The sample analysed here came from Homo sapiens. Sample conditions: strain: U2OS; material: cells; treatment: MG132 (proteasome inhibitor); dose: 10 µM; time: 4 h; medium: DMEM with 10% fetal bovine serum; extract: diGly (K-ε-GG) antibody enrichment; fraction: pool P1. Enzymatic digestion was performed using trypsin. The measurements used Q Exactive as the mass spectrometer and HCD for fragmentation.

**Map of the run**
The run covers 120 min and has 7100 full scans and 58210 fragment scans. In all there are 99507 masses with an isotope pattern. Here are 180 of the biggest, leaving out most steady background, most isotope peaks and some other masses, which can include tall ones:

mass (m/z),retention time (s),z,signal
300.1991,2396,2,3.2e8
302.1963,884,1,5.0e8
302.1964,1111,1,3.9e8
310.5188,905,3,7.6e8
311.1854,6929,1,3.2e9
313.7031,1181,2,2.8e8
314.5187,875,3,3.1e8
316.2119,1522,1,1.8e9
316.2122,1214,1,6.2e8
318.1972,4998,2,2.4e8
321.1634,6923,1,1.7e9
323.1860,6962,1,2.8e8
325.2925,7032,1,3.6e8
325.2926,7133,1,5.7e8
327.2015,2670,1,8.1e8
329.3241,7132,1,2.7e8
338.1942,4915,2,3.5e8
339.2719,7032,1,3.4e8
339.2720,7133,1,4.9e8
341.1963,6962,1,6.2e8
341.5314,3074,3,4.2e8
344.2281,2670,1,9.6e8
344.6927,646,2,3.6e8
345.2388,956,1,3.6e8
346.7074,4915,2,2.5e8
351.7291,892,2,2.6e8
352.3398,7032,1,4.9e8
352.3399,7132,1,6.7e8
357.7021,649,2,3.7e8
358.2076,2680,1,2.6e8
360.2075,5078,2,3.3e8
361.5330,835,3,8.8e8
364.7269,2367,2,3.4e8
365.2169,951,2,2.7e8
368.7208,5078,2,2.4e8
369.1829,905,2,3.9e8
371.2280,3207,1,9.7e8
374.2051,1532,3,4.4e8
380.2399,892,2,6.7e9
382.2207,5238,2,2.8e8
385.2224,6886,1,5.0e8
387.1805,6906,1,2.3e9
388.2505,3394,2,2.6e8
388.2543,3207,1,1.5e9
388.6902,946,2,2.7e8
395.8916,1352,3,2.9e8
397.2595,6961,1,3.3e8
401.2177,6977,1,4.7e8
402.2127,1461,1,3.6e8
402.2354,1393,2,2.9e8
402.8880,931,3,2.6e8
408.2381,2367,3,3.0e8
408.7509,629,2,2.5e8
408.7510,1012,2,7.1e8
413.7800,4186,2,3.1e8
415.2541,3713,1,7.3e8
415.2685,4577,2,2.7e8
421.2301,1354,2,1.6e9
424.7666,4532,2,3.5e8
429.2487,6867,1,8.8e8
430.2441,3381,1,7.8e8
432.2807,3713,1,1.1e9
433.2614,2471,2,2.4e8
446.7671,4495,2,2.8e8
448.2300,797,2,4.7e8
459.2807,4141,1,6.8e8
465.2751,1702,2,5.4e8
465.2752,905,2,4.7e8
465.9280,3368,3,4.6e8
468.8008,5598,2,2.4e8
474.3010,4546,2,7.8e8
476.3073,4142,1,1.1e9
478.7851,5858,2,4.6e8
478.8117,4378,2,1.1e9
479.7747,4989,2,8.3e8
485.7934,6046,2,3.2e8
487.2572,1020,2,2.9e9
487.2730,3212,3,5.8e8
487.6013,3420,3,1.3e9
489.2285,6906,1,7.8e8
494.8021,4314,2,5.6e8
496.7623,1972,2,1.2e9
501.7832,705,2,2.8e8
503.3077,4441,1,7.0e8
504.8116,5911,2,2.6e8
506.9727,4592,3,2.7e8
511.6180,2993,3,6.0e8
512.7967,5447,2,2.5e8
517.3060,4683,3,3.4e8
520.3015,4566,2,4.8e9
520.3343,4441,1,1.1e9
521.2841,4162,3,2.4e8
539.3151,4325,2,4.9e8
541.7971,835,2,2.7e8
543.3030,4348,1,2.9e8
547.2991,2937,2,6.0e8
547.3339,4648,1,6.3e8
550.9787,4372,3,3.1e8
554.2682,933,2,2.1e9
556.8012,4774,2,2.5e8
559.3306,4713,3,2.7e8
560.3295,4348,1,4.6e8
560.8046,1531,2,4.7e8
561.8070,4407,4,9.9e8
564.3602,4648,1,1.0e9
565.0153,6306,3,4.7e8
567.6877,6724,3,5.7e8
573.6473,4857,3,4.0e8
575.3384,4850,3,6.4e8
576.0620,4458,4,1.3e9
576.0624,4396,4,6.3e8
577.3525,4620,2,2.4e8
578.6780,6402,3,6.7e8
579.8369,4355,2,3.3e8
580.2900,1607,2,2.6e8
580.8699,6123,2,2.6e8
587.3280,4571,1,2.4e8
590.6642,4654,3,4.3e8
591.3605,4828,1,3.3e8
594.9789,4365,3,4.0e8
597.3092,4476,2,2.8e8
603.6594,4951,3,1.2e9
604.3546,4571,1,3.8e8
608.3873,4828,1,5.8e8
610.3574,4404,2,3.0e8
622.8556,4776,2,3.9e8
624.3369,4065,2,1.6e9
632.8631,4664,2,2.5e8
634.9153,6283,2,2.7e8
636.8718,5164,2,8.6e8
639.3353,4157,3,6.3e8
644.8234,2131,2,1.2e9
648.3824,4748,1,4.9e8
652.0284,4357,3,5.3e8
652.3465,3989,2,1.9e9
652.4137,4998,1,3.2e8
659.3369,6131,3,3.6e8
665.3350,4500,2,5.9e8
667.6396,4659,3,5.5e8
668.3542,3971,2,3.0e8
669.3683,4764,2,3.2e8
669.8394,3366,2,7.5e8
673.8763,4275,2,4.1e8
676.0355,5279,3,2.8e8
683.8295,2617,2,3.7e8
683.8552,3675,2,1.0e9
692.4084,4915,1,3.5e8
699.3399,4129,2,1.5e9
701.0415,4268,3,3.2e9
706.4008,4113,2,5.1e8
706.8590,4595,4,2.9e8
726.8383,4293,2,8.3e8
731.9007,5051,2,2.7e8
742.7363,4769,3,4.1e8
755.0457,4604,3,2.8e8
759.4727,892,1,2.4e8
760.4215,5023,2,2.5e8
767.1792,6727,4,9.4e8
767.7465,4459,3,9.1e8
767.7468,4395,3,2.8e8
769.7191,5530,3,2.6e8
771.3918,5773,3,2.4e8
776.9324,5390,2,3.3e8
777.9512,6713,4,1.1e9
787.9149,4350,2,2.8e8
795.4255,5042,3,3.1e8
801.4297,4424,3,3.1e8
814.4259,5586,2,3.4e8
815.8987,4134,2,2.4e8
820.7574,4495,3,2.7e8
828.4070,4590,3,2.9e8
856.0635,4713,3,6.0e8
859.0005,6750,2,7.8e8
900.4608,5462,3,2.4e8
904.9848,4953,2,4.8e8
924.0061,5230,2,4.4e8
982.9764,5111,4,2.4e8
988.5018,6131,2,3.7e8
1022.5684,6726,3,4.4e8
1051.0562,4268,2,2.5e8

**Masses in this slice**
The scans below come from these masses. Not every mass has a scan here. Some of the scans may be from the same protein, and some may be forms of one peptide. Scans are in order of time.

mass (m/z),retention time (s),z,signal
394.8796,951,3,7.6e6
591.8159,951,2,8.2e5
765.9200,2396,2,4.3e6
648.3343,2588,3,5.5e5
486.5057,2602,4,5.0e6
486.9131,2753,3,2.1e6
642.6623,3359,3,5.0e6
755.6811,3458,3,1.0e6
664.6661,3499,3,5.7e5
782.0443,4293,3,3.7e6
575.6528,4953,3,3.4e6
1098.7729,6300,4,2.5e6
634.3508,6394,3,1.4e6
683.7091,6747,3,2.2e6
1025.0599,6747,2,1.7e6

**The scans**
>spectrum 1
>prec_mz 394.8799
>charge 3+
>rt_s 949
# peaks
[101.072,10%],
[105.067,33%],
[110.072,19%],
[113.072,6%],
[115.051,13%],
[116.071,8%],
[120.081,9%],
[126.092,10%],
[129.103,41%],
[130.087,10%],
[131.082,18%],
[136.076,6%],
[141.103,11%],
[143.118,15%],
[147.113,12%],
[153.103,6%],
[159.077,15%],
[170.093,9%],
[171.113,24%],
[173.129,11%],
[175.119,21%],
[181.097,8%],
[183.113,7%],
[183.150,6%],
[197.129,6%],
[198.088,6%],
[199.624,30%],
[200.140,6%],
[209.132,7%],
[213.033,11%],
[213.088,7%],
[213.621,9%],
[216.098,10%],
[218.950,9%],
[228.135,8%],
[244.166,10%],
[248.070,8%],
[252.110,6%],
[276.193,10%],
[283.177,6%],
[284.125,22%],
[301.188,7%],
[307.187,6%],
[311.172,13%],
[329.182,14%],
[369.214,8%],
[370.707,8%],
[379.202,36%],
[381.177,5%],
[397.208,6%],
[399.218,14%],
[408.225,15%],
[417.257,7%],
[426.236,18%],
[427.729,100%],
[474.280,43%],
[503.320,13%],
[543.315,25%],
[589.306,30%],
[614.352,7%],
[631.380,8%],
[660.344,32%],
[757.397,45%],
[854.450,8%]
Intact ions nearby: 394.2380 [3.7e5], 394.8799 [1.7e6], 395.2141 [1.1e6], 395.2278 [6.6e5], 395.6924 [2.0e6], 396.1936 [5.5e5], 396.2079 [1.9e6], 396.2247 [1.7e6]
Best hit: LGGTPPADGK[GG]R
Reliability: high, 99%
Protein: Zinc finger and BTB domain-containing protein 9 (ZBTB9, Q96C00)
Fragment annotation: {"115.051": "int GG", "131.082": "int GT-28", "143.118": "a2", "153.103": "b2-18", "159.077": "int GT", "171.113": "b2", "175.119": "y1", "198.088": "int GGT-18", "200.140": "a3", "209.132": "y2^2", "216.098": "int GGT", "228.135": "b3", "284.125": "int PAD", "301.188": "a4", "311.172": "b4-18", "329.182": "b4", "379.202": "y6^2", "381.177": "int PPAD", "408.225": "b5-18", "417.257": "y2", "426.236": "b5", "427.729": "y7^2", "474.280": "y3", "589.306": "y4", "660.344": "y5", "757.397": "y6", "854.450": "y7"}

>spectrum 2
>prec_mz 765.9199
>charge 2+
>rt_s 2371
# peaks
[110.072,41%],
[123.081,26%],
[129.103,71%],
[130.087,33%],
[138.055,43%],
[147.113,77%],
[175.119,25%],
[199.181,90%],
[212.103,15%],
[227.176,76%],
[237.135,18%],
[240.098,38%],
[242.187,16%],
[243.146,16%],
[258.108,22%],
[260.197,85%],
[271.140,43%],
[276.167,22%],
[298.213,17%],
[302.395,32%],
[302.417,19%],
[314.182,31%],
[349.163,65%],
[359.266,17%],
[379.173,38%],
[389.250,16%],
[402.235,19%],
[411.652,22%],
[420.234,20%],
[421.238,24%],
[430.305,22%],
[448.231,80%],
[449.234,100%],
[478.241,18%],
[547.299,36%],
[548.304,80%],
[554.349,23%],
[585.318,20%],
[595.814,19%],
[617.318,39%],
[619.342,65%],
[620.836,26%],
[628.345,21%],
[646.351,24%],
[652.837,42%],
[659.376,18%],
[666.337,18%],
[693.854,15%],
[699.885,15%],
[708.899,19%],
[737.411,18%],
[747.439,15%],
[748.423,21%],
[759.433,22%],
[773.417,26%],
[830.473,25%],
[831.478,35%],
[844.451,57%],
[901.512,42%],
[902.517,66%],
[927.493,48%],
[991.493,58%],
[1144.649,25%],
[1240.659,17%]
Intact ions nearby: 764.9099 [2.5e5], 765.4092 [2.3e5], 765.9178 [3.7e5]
Best hit: LLAK[GG]M[Oxidation]ANNDAVLK
Reliability: high, 99%
Protein: Isoform 2 of Aminoacyl tRNA synthase complex-interacting multifunctional protein 1 (AIMP1, Q12904-2)
Fragment annotation: {"129.103": "y1-18", "130.087": "y1-17", "147.113": "y1", "199.181": "a2", "227.176": "b2", "242.187": "y2-18", "260.197": "y2", "298.213": "b3", "359.266": "y3", "430.305": "y4", "585.318": "y10-64^2", "617.318": "y10^2", "620.836": "y11-64^2", "652.837": "y11^2", "659.376": "y6", "773.417": "y7", "844.451": "y8", "927.493": "y9-64", "991.493": "y9", "1240.659": "y11-64"}

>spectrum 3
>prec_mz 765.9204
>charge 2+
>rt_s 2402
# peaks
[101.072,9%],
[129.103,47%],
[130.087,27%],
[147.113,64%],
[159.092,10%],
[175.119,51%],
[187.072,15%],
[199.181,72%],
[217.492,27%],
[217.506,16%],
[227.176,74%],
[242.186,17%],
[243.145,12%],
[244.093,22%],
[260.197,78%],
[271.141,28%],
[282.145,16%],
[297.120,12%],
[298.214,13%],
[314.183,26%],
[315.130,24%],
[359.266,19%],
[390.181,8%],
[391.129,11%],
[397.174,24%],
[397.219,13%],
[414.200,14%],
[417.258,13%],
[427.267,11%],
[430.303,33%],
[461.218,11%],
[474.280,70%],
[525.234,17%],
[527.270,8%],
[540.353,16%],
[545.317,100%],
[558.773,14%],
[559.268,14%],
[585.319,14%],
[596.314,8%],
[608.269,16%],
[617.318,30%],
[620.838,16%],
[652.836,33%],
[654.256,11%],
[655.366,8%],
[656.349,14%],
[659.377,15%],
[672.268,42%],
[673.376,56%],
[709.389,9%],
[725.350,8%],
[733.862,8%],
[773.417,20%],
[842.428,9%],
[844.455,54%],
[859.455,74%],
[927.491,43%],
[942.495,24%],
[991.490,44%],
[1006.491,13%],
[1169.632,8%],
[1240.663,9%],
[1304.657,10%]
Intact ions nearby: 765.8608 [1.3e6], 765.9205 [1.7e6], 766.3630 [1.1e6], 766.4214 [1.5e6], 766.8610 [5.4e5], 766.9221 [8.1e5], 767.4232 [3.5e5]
Same precursor as scan 2. Shared peaks include scan 2's y3, y4, y6, y7, y8, y9, y10^2 and y11^2.
Best hit: LLAK[GG]M[Oxidation]ANNDAVLK
Reliability: high, 99%
Protein: Isoform 2 of Aminoacyl tRNA synthase complex-interacting multifunctional protein 1 (AIMP1, Q12904-2)
Fragment annotation: {"129.103": "y1-18", "130.087": "y1-17", "147.113": "y1", "199.181": "a2", "227.176": "b2", "242.186": "y2-18", "260.197": "y2", "298.214": "b3", "359.266": "y3", "427.267": "int LAK[GG]", "430.303": "y4", "461.218": "int AK[GG]M[Oxidation]", "540.353": "b4", "585.319": "y10-64^2", "617.318": "y10^2", "620.838": "y11-64^2", "652.836": "y11^2", "659.377": "y6", "773.417": "y7", "844.455": "y8", "927.491": "y9-64", "991.490": "y9", "1169.632": "y10-64", "1240.663": "y11-64", "1304.657": "y11"}

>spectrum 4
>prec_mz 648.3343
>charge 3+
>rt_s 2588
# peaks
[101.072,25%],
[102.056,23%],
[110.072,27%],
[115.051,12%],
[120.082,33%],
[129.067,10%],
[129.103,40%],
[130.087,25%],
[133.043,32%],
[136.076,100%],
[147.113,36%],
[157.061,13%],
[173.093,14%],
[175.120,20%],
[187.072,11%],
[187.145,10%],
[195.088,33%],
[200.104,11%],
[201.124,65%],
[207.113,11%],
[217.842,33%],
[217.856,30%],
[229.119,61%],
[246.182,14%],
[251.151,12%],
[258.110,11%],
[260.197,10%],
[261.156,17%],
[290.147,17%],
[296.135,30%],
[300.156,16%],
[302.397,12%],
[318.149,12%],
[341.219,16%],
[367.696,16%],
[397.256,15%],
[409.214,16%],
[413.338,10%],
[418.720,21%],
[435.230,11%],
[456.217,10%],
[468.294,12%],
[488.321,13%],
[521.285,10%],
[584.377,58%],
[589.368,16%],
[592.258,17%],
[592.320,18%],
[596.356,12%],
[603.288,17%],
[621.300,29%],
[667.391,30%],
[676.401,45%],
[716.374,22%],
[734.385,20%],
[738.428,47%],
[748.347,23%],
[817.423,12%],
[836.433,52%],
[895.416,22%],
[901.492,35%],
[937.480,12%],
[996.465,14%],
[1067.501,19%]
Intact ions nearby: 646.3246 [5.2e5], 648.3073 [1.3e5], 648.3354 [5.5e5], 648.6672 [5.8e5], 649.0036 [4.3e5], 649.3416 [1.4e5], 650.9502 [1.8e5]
Best hit: QETK[GG]EAQLYAAQAHLK
Reliability: fairly high, 90%
Protein: Nuclear autoantigenic sperm protein (NASP, P49321)
Fragment annotation: {"101.072": "a1", "102.056": "Imm-E", "110.072": "Imm-H", "129.103": "y1-18", "130.087": "y1-17", "136.076": "Imm-Y", "147.113": "y1", "258.110": "b2", "260.197": "y2", "397.256": "y3", "456.217": "b7-18^2", "468.294": "y4", "596.356": "y5", "667.391": "y6", "738.428": "y7", "901.492": "y8"}

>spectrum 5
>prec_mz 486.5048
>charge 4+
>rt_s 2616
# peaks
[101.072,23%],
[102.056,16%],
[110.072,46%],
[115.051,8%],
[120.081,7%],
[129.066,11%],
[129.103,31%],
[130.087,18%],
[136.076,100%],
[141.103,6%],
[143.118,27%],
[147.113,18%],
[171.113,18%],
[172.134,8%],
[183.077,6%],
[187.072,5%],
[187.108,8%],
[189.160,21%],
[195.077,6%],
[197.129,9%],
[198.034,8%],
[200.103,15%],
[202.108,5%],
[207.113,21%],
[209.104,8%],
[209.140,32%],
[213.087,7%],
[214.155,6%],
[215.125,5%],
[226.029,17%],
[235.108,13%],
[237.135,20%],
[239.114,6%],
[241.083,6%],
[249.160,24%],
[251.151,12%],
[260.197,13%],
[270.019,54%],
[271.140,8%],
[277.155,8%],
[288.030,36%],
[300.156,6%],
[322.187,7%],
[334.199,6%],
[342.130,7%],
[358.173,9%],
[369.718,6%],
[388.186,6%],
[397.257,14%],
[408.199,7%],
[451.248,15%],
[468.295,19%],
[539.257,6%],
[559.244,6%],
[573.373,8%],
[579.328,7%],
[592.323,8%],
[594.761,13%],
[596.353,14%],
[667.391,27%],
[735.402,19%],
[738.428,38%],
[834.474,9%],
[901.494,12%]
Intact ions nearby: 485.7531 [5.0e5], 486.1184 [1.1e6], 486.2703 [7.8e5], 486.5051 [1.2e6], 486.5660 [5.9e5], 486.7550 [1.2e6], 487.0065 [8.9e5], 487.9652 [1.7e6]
Same neutral mass as scan 4, at another charge and at about the same time. Recurring here: scan 4's y1, y2, y3, y4, y5, y6, y7 and y8.
Best hit: QETK[GG]EAQLYAAQAHLK
Reliability: high, 99%
Protein: Nuclear autoantigenic sperm protein (NASP, P49321)
Fragment annotation: {"101.072": "a1", "102.056": "Imm-E", "110.072": "Imm-H", "129.103": "y1-18", "130.087": "y1-17", "136.076": "Imm-Y", "147.113": "y1", "241.083": "b2-17", "260.197": "y2", "271.140": "int AAQ", "322.187": "int AHL", "334.199": "y6^2", "342.130": "b3-17", "369.718": "y7^2", "397.257": "y3", "408.199": "int AQAH", "451.248": "y8^2", "468.295": "y4", "579.328": "y5-17", "596.353": "y5", "667.391": "y6", "738.428": "y7", "901.494": "y8"}

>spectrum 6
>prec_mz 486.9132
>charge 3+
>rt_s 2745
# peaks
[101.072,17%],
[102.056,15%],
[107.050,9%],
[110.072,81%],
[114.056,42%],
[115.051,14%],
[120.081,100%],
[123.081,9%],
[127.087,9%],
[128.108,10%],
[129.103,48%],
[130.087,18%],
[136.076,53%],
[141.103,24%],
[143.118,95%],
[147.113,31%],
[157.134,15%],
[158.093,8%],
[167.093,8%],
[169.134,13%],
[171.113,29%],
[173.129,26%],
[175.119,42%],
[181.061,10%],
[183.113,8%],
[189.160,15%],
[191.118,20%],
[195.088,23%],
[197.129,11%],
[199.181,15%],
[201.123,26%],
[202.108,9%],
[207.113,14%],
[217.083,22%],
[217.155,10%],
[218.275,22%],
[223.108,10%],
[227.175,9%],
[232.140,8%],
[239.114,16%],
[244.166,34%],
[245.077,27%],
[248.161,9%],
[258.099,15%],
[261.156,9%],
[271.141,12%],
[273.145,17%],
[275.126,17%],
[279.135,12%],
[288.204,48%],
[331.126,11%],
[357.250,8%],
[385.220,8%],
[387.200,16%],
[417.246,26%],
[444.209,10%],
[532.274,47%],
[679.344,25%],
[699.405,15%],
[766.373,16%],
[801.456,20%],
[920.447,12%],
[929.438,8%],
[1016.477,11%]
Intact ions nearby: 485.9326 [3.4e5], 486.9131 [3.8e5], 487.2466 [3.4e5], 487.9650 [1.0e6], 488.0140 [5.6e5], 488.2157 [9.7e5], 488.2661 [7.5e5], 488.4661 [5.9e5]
Best hit: VTK[GG]SYSFDEIR
Reliability: high, 99%
Protein: Nicotinamide phosphoribosyltransferase (NAMPT, P43490)
Fragment annotation: {"102.056": "Imm-E", "120.081": "Imm-F", "136.076": "Imm-Y", "158.093": "y1-17", "173.129": "a2", "175.119": "y1", "183.113": "b2-18", "201.123": "b2", "288.204": "y2", "417.246": "y3", "532.274": "y4", "679.344": "y5", "766.373": "y6", "929.438": "y7", "1016.477": "y8"}

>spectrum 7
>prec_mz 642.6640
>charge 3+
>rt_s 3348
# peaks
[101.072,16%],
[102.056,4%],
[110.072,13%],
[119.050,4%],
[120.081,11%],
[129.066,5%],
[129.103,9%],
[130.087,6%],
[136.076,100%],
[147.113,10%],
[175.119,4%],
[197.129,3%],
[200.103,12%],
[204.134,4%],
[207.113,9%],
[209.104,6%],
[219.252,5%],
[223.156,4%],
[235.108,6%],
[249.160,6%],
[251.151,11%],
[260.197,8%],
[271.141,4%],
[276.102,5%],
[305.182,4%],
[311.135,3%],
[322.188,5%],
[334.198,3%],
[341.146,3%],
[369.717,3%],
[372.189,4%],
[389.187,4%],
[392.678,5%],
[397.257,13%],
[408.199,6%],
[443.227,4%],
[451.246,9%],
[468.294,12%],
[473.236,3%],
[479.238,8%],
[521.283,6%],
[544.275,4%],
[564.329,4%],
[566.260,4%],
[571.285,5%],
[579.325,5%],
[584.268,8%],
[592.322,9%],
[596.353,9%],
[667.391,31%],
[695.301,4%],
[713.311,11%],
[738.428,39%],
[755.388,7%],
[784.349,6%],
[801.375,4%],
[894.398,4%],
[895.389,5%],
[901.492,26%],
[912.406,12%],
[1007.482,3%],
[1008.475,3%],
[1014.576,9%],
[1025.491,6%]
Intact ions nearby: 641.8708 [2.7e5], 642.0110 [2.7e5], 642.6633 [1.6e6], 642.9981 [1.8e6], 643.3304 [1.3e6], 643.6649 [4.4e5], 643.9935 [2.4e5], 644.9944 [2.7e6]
Compared with scan 4, the neutral mass is about 17.01 Da lighter. The peaks in common include that scan's y1, y2, y3, y4, y5, y6, y7 and y8.
Best hit: [Gln->pyro-Glu]-QETK[GG]EAQLYAAQAHLK
Reliability: high, 99%
Protein: Nuclear autoantigenic sperm protein (NASP, P49321)
Fragment annotation: {"101.072": "Imm-Q", "102.056": "Imm-E", "110.072": "Imm-H", "129.103": "y1-18", "130.087": "y1-17", "136.076": "Imm-Y", "147.113": "y1", "200.103": "int AQ", "207.113": "int YA-28", "209.104": "int AH", "223.156": "int HL-28", "235.108": "int YA", "251.151": "int HL", "260.197": "y2", "271.141": "int AAQ", "322.188": "int AHL", "334.198": "y6^2", "369.717": "y7^2", "372.189": "int K[GG]E", "392.678": "b6^2", "397.257": "y3", "408.199": "int AQAH", "443.227": "int K[GG]EA", "451.246": "y8^2", "468.294": "y4", "473.236": "int ETK[GG]", "544.275": "int TK[GG]EA", "566.260": "b4-18", "571.285": "int K[GG]EAQ", "579.325": "y5-17", "584.268": "b4", "596.353": "y5", "667.391": "y6", "695.301": "b5-18", "713.311": "b5", "738.428": "y7", "784.349": "b6", "894.398": "b7-18", "895.389": "b7-17", "901.492": "y8", "912.406": "b7", "1007.482": "b8-18", "1014.576": "y9", "1025.491": "b8"}

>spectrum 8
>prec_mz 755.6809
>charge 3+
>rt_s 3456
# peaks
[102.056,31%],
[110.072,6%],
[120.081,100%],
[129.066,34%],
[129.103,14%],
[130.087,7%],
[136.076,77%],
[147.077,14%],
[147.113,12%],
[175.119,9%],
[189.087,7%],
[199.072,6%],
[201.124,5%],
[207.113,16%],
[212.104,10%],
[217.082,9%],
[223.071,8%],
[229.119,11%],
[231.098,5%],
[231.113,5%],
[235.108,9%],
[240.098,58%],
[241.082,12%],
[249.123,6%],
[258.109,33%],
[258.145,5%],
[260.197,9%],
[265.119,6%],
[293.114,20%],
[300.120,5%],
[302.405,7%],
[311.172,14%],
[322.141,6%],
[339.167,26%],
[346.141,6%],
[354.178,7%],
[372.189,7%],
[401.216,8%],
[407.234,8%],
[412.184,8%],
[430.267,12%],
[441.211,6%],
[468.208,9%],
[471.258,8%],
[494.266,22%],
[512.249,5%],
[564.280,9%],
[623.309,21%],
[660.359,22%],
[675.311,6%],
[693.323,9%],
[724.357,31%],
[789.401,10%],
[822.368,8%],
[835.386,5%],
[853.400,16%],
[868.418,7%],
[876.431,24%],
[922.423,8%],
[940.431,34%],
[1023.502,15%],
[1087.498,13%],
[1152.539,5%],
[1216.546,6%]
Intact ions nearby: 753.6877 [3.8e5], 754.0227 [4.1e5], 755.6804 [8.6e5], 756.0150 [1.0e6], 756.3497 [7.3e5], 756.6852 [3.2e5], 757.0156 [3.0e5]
Best hit: EQVEK[GG]SAYEFSETESM[Oxidation]LK
Reliability: high, 99%
Protein: Leukotriene A-4 hydrolase (LTA4H, P09960)
Fragment annotation: {"102.056": "a1", "120.081": "Imm-F", "129.103": "y1-18", "130.087": "y1-17", "136.076": "Imm-Y", "147.113": "y1", "189.087": "int SE-28", "199.072": "int SE-18", "201.124": "int VE-28", "207.113": "int AY-28", "217.082": "int SE", "229.119": "int VE", "231.098": "int ET", "235.108": "int AY", "240.098": "b2-18", "241.082": "b2-17", "258.109": "b2", "260.197": "y2", "265.119": "int YE-28", "293.114": "int YE", "322.141": "int SAY", "339.167": "b3-18", "354.178": "int EK[GG]-18", "372.189": "int EK[GG]", "401.216": "int K[GG]SA", "407.234": "y3", "430.267": "y4-64", "468.208": "b4-18", "471.258": "int VEK[GG]", "494.266": "y4", "564.280": "int K[GG]SAY", "623.309": "y5", "660.359": "y6-64", "724.357": "y6", "789.401": "y7-64", "835.386": "y7-18", "853.400": "y7", "868.418": "b7-18", "876.431": "y8-64", "922.423": "y8-18", "940.431": "y8", "1023.502": "y9-64", "1087.498": "y9", "1152.539": "y10-64", "1216.546": "y10"}

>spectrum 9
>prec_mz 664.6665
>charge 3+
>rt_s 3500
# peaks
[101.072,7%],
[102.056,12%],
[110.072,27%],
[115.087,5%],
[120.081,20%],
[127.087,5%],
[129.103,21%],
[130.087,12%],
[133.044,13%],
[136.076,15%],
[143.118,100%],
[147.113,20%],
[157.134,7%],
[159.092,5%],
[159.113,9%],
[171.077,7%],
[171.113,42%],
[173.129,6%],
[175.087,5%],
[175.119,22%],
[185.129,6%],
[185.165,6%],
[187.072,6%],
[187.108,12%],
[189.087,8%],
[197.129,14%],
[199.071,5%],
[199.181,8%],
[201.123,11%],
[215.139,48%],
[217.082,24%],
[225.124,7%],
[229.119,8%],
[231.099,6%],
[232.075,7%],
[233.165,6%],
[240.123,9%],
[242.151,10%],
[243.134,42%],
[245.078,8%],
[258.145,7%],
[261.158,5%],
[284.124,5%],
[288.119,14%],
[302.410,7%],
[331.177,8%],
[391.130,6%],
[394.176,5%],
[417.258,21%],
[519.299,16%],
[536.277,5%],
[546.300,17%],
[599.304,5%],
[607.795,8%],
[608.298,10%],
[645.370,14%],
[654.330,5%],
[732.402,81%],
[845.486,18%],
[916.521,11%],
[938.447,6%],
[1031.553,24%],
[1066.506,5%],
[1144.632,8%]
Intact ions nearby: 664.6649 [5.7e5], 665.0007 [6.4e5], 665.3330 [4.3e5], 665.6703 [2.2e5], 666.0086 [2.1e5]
Best hit: AVSEAC[Carbamidomethyl]TEIDAISVEK[GG]R
Reliability: fairly high, 90%
Protein: Coiled-coil domain-containing protein 40 (CCDC40, Q4G0X9)
Fragment annotation: {"102.056": "Imm-E", "133.044": "Imm-C(cam)", "143.118": "a2", "171.113": "b2", "175.119": "y1", "258.145": "b3", "288.119": "int SEA", "391.130": "int C[Carbamidomethyl]TE", "417.258": "y2", "546.300": "y3", "645.370": "y4", "732.402": "y5", "845.486": "y6", "916.521": "y7", "1031.553": "y8", "1144.632": "y9"}

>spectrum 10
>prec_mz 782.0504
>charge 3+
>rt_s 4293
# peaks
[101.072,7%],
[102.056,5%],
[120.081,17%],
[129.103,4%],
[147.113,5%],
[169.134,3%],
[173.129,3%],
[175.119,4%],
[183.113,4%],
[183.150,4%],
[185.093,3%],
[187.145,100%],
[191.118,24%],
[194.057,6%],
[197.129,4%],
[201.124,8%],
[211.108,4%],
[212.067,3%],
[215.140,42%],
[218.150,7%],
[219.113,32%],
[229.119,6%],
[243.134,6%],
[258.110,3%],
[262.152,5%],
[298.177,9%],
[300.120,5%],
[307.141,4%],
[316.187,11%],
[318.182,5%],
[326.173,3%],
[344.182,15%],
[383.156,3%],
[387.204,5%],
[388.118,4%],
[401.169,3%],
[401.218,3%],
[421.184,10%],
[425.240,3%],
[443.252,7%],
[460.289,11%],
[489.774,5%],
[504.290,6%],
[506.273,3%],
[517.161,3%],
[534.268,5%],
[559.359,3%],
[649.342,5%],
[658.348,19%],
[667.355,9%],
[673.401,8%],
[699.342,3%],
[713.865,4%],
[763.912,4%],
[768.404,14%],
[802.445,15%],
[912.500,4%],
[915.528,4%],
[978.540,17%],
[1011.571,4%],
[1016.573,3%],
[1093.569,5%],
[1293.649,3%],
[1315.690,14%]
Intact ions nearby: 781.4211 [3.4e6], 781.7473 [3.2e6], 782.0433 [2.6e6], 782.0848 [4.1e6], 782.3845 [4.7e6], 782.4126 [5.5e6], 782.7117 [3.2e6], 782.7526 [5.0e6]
Best hit: AFVSIQEEM[Oxidation]AEDPLTYK[GG]SR
Reliability: fairly high, 90%
Protein: Rho-related BTB domain-containing protein 2 (RHOBTB2, Q9BYZ6)
Fragment annotation: {"101.072": "Imm-Q", "102.056": "Imm-E", "120.081": "Imm-F", "175.119": "y1", "191.118": "a2", "219.113": "b2", "262.152": "y2", "318.182": "b3", "326.173": "int DPL", "387.204": "b4-18", "489.774": "y7^2", "504.290": "y3", "649.342": "y4-18", "667.355": "y4", "768.404": "y5", "978.540": "y7", "1093.569": "y8", "1293.649": "y10"}

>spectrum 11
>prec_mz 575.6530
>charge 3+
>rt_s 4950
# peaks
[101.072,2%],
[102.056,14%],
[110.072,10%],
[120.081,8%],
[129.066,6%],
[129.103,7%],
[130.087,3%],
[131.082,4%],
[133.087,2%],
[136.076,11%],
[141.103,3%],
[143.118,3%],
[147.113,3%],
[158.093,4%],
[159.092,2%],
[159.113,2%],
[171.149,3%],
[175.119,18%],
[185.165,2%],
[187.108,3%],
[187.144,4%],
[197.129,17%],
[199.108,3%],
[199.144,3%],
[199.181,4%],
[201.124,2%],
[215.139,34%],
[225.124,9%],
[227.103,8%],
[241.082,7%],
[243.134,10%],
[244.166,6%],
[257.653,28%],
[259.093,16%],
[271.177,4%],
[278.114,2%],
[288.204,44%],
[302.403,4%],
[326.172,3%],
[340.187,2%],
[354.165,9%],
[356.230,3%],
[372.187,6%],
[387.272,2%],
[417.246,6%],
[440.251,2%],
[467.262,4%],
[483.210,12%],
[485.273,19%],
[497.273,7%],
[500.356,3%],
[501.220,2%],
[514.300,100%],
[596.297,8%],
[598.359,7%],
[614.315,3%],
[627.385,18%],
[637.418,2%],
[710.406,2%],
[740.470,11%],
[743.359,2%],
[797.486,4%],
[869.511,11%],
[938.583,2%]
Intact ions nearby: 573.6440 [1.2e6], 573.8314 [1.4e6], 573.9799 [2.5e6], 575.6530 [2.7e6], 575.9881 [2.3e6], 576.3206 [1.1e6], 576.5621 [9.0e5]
Best hit: EIEELK[GG]ELLPEIR
Reliability: high, 99%
Protein: Nuclear autoantigenic sperm protein (NASP, P49321)
Fragment annotation: {"102.056": "a1", "158.093": "y1-17", "175.119": "y1", "199.108": "int PE-28", "215.139": "a2", "225.124": "b2-18", "227.103": "int PE", "241.082": "int EE-18", "243.134": "b2", "257.653": "y4^2", "259.093": "int EE", "271.177": "y2-17", "288.204": "y2", "340.187": "int LPE", "354.165": "b3-18", "356.230": "int LK[GG]", "372.187": "int K[GG]E", "417.246": "y3", "467.262": "int ELK[GG]-18", "483.210": "b4-18", "485.273": "int ELK[GG]", "497.273": "y4-17", "501.220": "b4", "514.300": "y4", "596.297": "b5-18", "598.359": "int LK[GG]EL", "614.315": "int EELK[GG]", "627.385": "y5", "740.470": "y6", "869.511": "y7"}

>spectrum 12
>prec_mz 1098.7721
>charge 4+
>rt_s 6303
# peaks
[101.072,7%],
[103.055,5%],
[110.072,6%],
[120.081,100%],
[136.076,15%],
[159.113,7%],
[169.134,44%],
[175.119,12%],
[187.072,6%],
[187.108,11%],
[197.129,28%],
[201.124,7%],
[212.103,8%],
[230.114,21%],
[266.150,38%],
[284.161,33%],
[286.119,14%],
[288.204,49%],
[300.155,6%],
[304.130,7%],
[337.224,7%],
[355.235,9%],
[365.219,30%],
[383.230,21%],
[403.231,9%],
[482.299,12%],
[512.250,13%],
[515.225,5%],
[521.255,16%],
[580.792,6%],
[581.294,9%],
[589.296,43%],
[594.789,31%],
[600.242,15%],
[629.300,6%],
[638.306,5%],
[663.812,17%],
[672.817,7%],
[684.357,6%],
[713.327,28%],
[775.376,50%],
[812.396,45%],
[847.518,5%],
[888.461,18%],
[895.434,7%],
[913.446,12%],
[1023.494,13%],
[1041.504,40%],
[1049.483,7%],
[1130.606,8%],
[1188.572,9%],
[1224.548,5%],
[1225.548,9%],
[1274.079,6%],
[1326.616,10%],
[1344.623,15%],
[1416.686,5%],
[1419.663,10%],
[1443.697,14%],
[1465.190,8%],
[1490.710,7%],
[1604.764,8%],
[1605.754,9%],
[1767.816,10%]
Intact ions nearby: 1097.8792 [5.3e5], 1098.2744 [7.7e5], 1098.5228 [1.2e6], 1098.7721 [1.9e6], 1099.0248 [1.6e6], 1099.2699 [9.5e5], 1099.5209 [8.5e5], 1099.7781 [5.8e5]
Best hit: DAFEHIVTQFSSVPVSVVSDSYDIYNAC[Carbamidomethyl]EK[GG]IWGEDLR as its M+2 isotope
Reliability: high, 99%
Protein: Nicotinamide phosphoribosyltransferase (NAMPT, P43490)
Fragment annotation: {"101.072": "Imm-Q", "110.072": "Imm-H", "120.081": "Imm-F", "136.076": "Imm-Y", "159.113": "int SV-28", "169.134": "int VP-28", "175.119": "y1", "187.072": "b2", "187.108": "int SV", "197.129": "int VP", "201.124": "int VT", "212.103": "int TQ-18", "230.114": "int TQ", "266.150": "int SVP-18", "284.161": "int SVP", "288.204": "y2", "383.230": "int SVPV", "403.231": "y3", "482.299": "int PVSVV", "512.250": "b9-18^2", "521.255": "b9^2", "589.296": "y5", "594.789": "b10^2", "600.242": "b5", "629.300": "b11-18^2", "638.306": "b11^2", "672.817": "b12-18^2", "713.327": "b6", "775.376": "y6", "812.396": "b7", "888.461": "y7", "895.434": "b8-18", "913.446": "b8", "1023.494": "b9-18", "1041.504": "b9", "1130.606": "y8", "1188.572": "b10", "1224.548": "y19^2", "1274.079": "y20^2", "1344.623": "b12-18", "1419.663": "y10", "1443.697": "b13-18", "1465.190": "y24^2", "1490.710": "y11", "1604.764": "y12", "1605.754": "y12 iso1", "1767.816": "y13"}

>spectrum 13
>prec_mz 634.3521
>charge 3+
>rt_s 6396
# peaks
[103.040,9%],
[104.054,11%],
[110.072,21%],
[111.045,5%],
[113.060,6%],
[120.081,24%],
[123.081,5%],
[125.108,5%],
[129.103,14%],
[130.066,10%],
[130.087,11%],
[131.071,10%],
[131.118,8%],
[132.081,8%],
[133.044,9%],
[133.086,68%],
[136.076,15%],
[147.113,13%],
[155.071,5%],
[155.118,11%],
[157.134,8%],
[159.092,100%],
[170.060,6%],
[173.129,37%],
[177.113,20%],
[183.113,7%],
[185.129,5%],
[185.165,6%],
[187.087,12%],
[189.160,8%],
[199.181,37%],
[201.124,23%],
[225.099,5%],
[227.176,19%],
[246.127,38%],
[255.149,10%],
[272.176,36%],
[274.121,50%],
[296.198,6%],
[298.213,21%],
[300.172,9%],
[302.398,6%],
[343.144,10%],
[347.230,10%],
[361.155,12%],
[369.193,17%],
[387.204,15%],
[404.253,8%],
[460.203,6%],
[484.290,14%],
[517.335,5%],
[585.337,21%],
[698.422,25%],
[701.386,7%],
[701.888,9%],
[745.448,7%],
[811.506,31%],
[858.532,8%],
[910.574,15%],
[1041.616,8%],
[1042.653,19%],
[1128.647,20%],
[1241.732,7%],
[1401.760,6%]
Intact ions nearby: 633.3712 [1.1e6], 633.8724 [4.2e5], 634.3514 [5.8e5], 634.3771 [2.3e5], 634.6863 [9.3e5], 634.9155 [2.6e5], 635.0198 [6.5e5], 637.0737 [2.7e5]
Best hit: LSWIC[Carbamidomethyl]LSMVILTHSLK
Reliability: high, 99%
Protein: Protein O-mannosyl-transferase TMTC3 (TMTC3, Q6ZXV5)
Fragment annotation: {"104.054": "Imm-M", "110.072": "Imm-H", "129.103": "y1-18", "130.087": "y1-17", "133.044": "Imm-C(cam)", "147.113": "y1", "159.092": "Imm-W", "173.129": "a2", "183.113": "b2-18", "199.181": "int IL-28", "201.124": "b2", "225.099": "int HS", "227.176": "int IL", "272.176": "int WI-28", "274.121": "int SW", "300.172": "int WI", "343.144": "int C[Carbamidomethyl]LS-18", "347.230": "y3", "361.155": "int C[Carbamidomethyl]LS", "369.193": "b3-18", "387.204": "b3", "460.203": "int WIC[Carbamidomethyl]", "484.290": "y4", "585.337": "y5", "698.422": "y6", "701.386": "y12^2", "701.888": "y12^2 iso1", "811.506": "y7", "910.574": "y8", "1041.616": "y9", "1128.647": "y10", "1241.732": "y11", "1401.760": "y12"}

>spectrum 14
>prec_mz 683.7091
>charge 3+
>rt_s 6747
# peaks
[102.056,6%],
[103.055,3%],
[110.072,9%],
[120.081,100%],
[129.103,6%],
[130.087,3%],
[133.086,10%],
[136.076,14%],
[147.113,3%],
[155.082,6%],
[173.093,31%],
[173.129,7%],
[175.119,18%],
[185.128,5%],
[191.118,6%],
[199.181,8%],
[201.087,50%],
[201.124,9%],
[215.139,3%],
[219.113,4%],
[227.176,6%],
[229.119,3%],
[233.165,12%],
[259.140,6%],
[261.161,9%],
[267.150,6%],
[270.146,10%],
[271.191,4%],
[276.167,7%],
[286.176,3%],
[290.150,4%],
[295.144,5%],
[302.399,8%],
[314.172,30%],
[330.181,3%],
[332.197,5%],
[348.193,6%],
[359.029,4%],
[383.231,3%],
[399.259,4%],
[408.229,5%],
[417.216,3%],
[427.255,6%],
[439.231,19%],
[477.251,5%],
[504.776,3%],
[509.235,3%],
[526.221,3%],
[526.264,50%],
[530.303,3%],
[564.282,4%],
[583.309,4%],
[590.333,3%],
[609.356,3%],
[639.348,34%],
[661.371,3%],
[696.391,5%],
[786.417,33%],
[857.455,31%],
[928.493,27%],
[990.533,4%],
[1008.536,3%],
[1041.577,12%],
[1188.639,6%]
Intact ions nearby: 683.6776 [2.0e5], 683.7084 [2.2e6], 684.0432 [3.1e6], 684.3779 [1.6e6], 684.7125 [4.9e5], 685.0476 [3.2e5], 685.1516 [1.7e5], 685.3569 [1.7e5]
Best hit: AELLSSIFFLAAFLSYTR
Reliability: high, 99%
Protein: Protein O-mannosyl-transferase TMTC3 (TMTC3, Q6ZXV5)
Fragment annotation: {"102.056": "Imm-E", "120.081": "Imm-F", "136.076": "Imm-Y", "173.093": "a2", "173.129": "int LS-28", "175.119": "y1", "185.128": "int LA", "191.118": "int AF-28", "199.181": "int LL-28", "201.087": "b2", "201.124": "int LS", "219.113": "int AF", "227.176": "int LL", "233.165": "int IF-28", "259.140": "y2-17", "261.161": "int IF", "267.150": "int FF-28", "276.167": "y2", "286.176": "a3", "290.150": "int AAF", "295.144": "int FF", "314.172": "b3", "330.181": "int SIF-18", "332.197": "int FLA", "348.193": "int SIF", "399.259": "a4", "408.229": "int IFF", "427.255": "b4", "439.231": "y3", "509.235": "y4-17", "526.264": "y4", "583.309": "b6-18", "639.348": "y5", "696.391": "b7-18", "786.417": "y6", "857.455": "y7", "928.493": "y8", "990.533": "b9-18", "1008.536": "b9", "1041.577": "y9", "1188.639": "y10"}

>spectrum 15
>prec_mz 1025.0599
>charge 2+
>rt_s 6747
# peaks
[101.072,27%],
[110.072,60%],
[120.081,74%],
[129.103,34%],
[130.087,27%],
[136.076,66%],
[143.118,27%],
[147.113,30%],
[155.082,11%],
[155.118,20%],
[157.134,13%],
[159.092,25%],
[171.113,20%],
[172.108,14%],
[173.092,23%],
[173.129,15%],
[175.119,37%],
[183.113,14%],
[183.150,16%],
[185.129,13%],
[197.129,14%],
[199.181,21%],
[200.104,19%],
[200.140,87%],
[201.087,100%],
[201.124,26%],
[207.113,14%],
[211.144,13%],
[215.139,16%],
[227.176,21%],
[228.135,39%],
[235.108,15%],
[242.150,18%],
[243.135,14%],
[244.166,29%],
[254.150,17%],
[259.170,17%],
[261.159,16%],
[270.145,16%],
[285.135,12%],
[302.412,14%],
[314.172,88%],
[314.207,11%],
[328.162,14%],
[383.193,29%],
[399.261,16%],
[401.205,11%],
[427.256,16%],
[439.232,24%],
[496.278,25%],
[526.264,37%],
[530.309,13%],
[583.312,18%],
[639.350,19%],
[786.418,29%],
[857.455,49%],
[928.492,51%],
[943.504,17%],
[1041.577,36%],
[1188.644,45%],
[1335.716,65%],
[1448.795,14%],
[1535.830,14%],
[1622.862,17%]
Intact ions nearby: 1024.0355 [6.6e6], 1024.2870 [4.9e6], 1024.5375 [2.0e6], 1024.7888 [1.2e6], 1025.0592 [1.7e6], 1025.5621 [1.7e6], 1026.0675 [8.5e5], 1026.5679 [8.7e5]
The same neutral mass as scan 14, in a different charge state and at about the same time. Recurring here: scan 14's y3, y4, y5, y6, y7, y8, y9 and y10.
Best hit: AELLSSIFFLAAFLSYTR
Reliability: high, 99%
Protein: Protein O-mannosyl-transferase TMTC3 (TMTC3, Q6ZXV5)
Fragment annotation: {"120.081": "Imm-F", "136.076": "Imm-Y", "157.134": "int LA-28", "173.092": "a2", "173.129": "int LS-28", "175.119": "y1", "183.113": "int LS-18", "185.129": "int LA", "199.181": "int LL-28", "201.087": "b2", "201.124": "int LS", "215.139": "int EL-28", "227.176": "int LL", "243.135": "int EL", "261.159": "int IF", "314.172": "b3", "314.207": "int LLS", "399.261": "a4", "427.256": "b4", "439.232": "y3", "496.278": "b5-18", "526.264": "y4", "583.312": "b6-18", "639.350": "y5", "786.418": "y6", "857.455": "y7", "928.492": "y8", "1041.577": "y9", "1188.644": "y10", "1335.716": "y11", "1448.795": "y12", "1535.830": "y13", "1622.862": "y14"}

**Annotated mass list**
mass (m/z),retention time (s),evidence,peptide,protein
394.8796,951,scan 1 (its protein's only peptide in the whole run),LGGTPPADGK[GG]R,ZBTB9 (rests on one peptide)
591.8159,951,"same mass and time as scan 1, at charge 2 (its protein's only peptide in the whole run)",LGGTPPADGK[GG]R,ZBTB9 (rests on one peptide)
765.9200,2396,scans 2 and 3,LLAK[GG]M[Oxidation]ANNDAVLK,AIMP1
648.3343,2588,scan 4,QETK[GG]EAQLYAAQAHLK,NASP
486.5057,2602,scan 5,QETK[GG]EAQLYAAQAHLK,NASP
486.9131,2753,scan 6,VTK[GG]SYSFDEIR,NAMPT
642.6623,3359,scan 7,[Gln->pyro-Glu]-QETK[GG]EAQLYAAQAHLK,NASP
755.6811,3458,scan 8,EQVEK[GG]SAYEFSETESM[Oxidation]LK,LTA4H
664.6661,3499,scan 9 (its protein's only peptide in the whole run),AVSEAC[Carbamidomethyl]TEIDAISVEK[GG]R,CCDC40 (rests on one peptide)
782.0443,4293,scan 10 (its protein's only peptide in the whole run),AFVSIQEEM[Oxidation]AEDPLTYK[GG]SR,RHOBTB2 (rests on one peptide)
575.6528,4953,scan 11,EIEELK[GG]ELLPEIR,NASP
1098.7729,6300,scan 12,DAFEHIVTQFSSVPVSVVSDSYDIYNAC[Carbamidomethyl]EK[GG]IWGEDLR as its M+2 isotope,NAMPT
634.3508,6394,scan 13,LSWIC[Carbamidomethyl]LSMVILTHSLK,TMTC3
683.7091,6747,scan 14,AELLSSIFFLAAFLSYTR,TMTC3
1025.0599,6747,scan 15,AELLSSIFFLAAFLSYTR,TMTC3

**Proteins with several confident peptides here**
- Scans 4, 5, 7 and 11: 2 peptides of Nuclear autoantigenic sperm protein (NASP, P49321). These scans cover residues 532-547 and 638-650 of its 788 residues.
- Scans 6 and 12: 2 peptides of Nicotinamide phosphoribosyltransferase (NAMPT, P43490). These scans cover residues 260-296 and 467-477 of its 491 residues.
- Scans 13, 14 and 15: 2 peptides of Protein O-mannosyl-transferase TMTC3 (TMTC3, Q6ZXV5). These scans cover residues 144-161 and 405-420 of its 915 residues.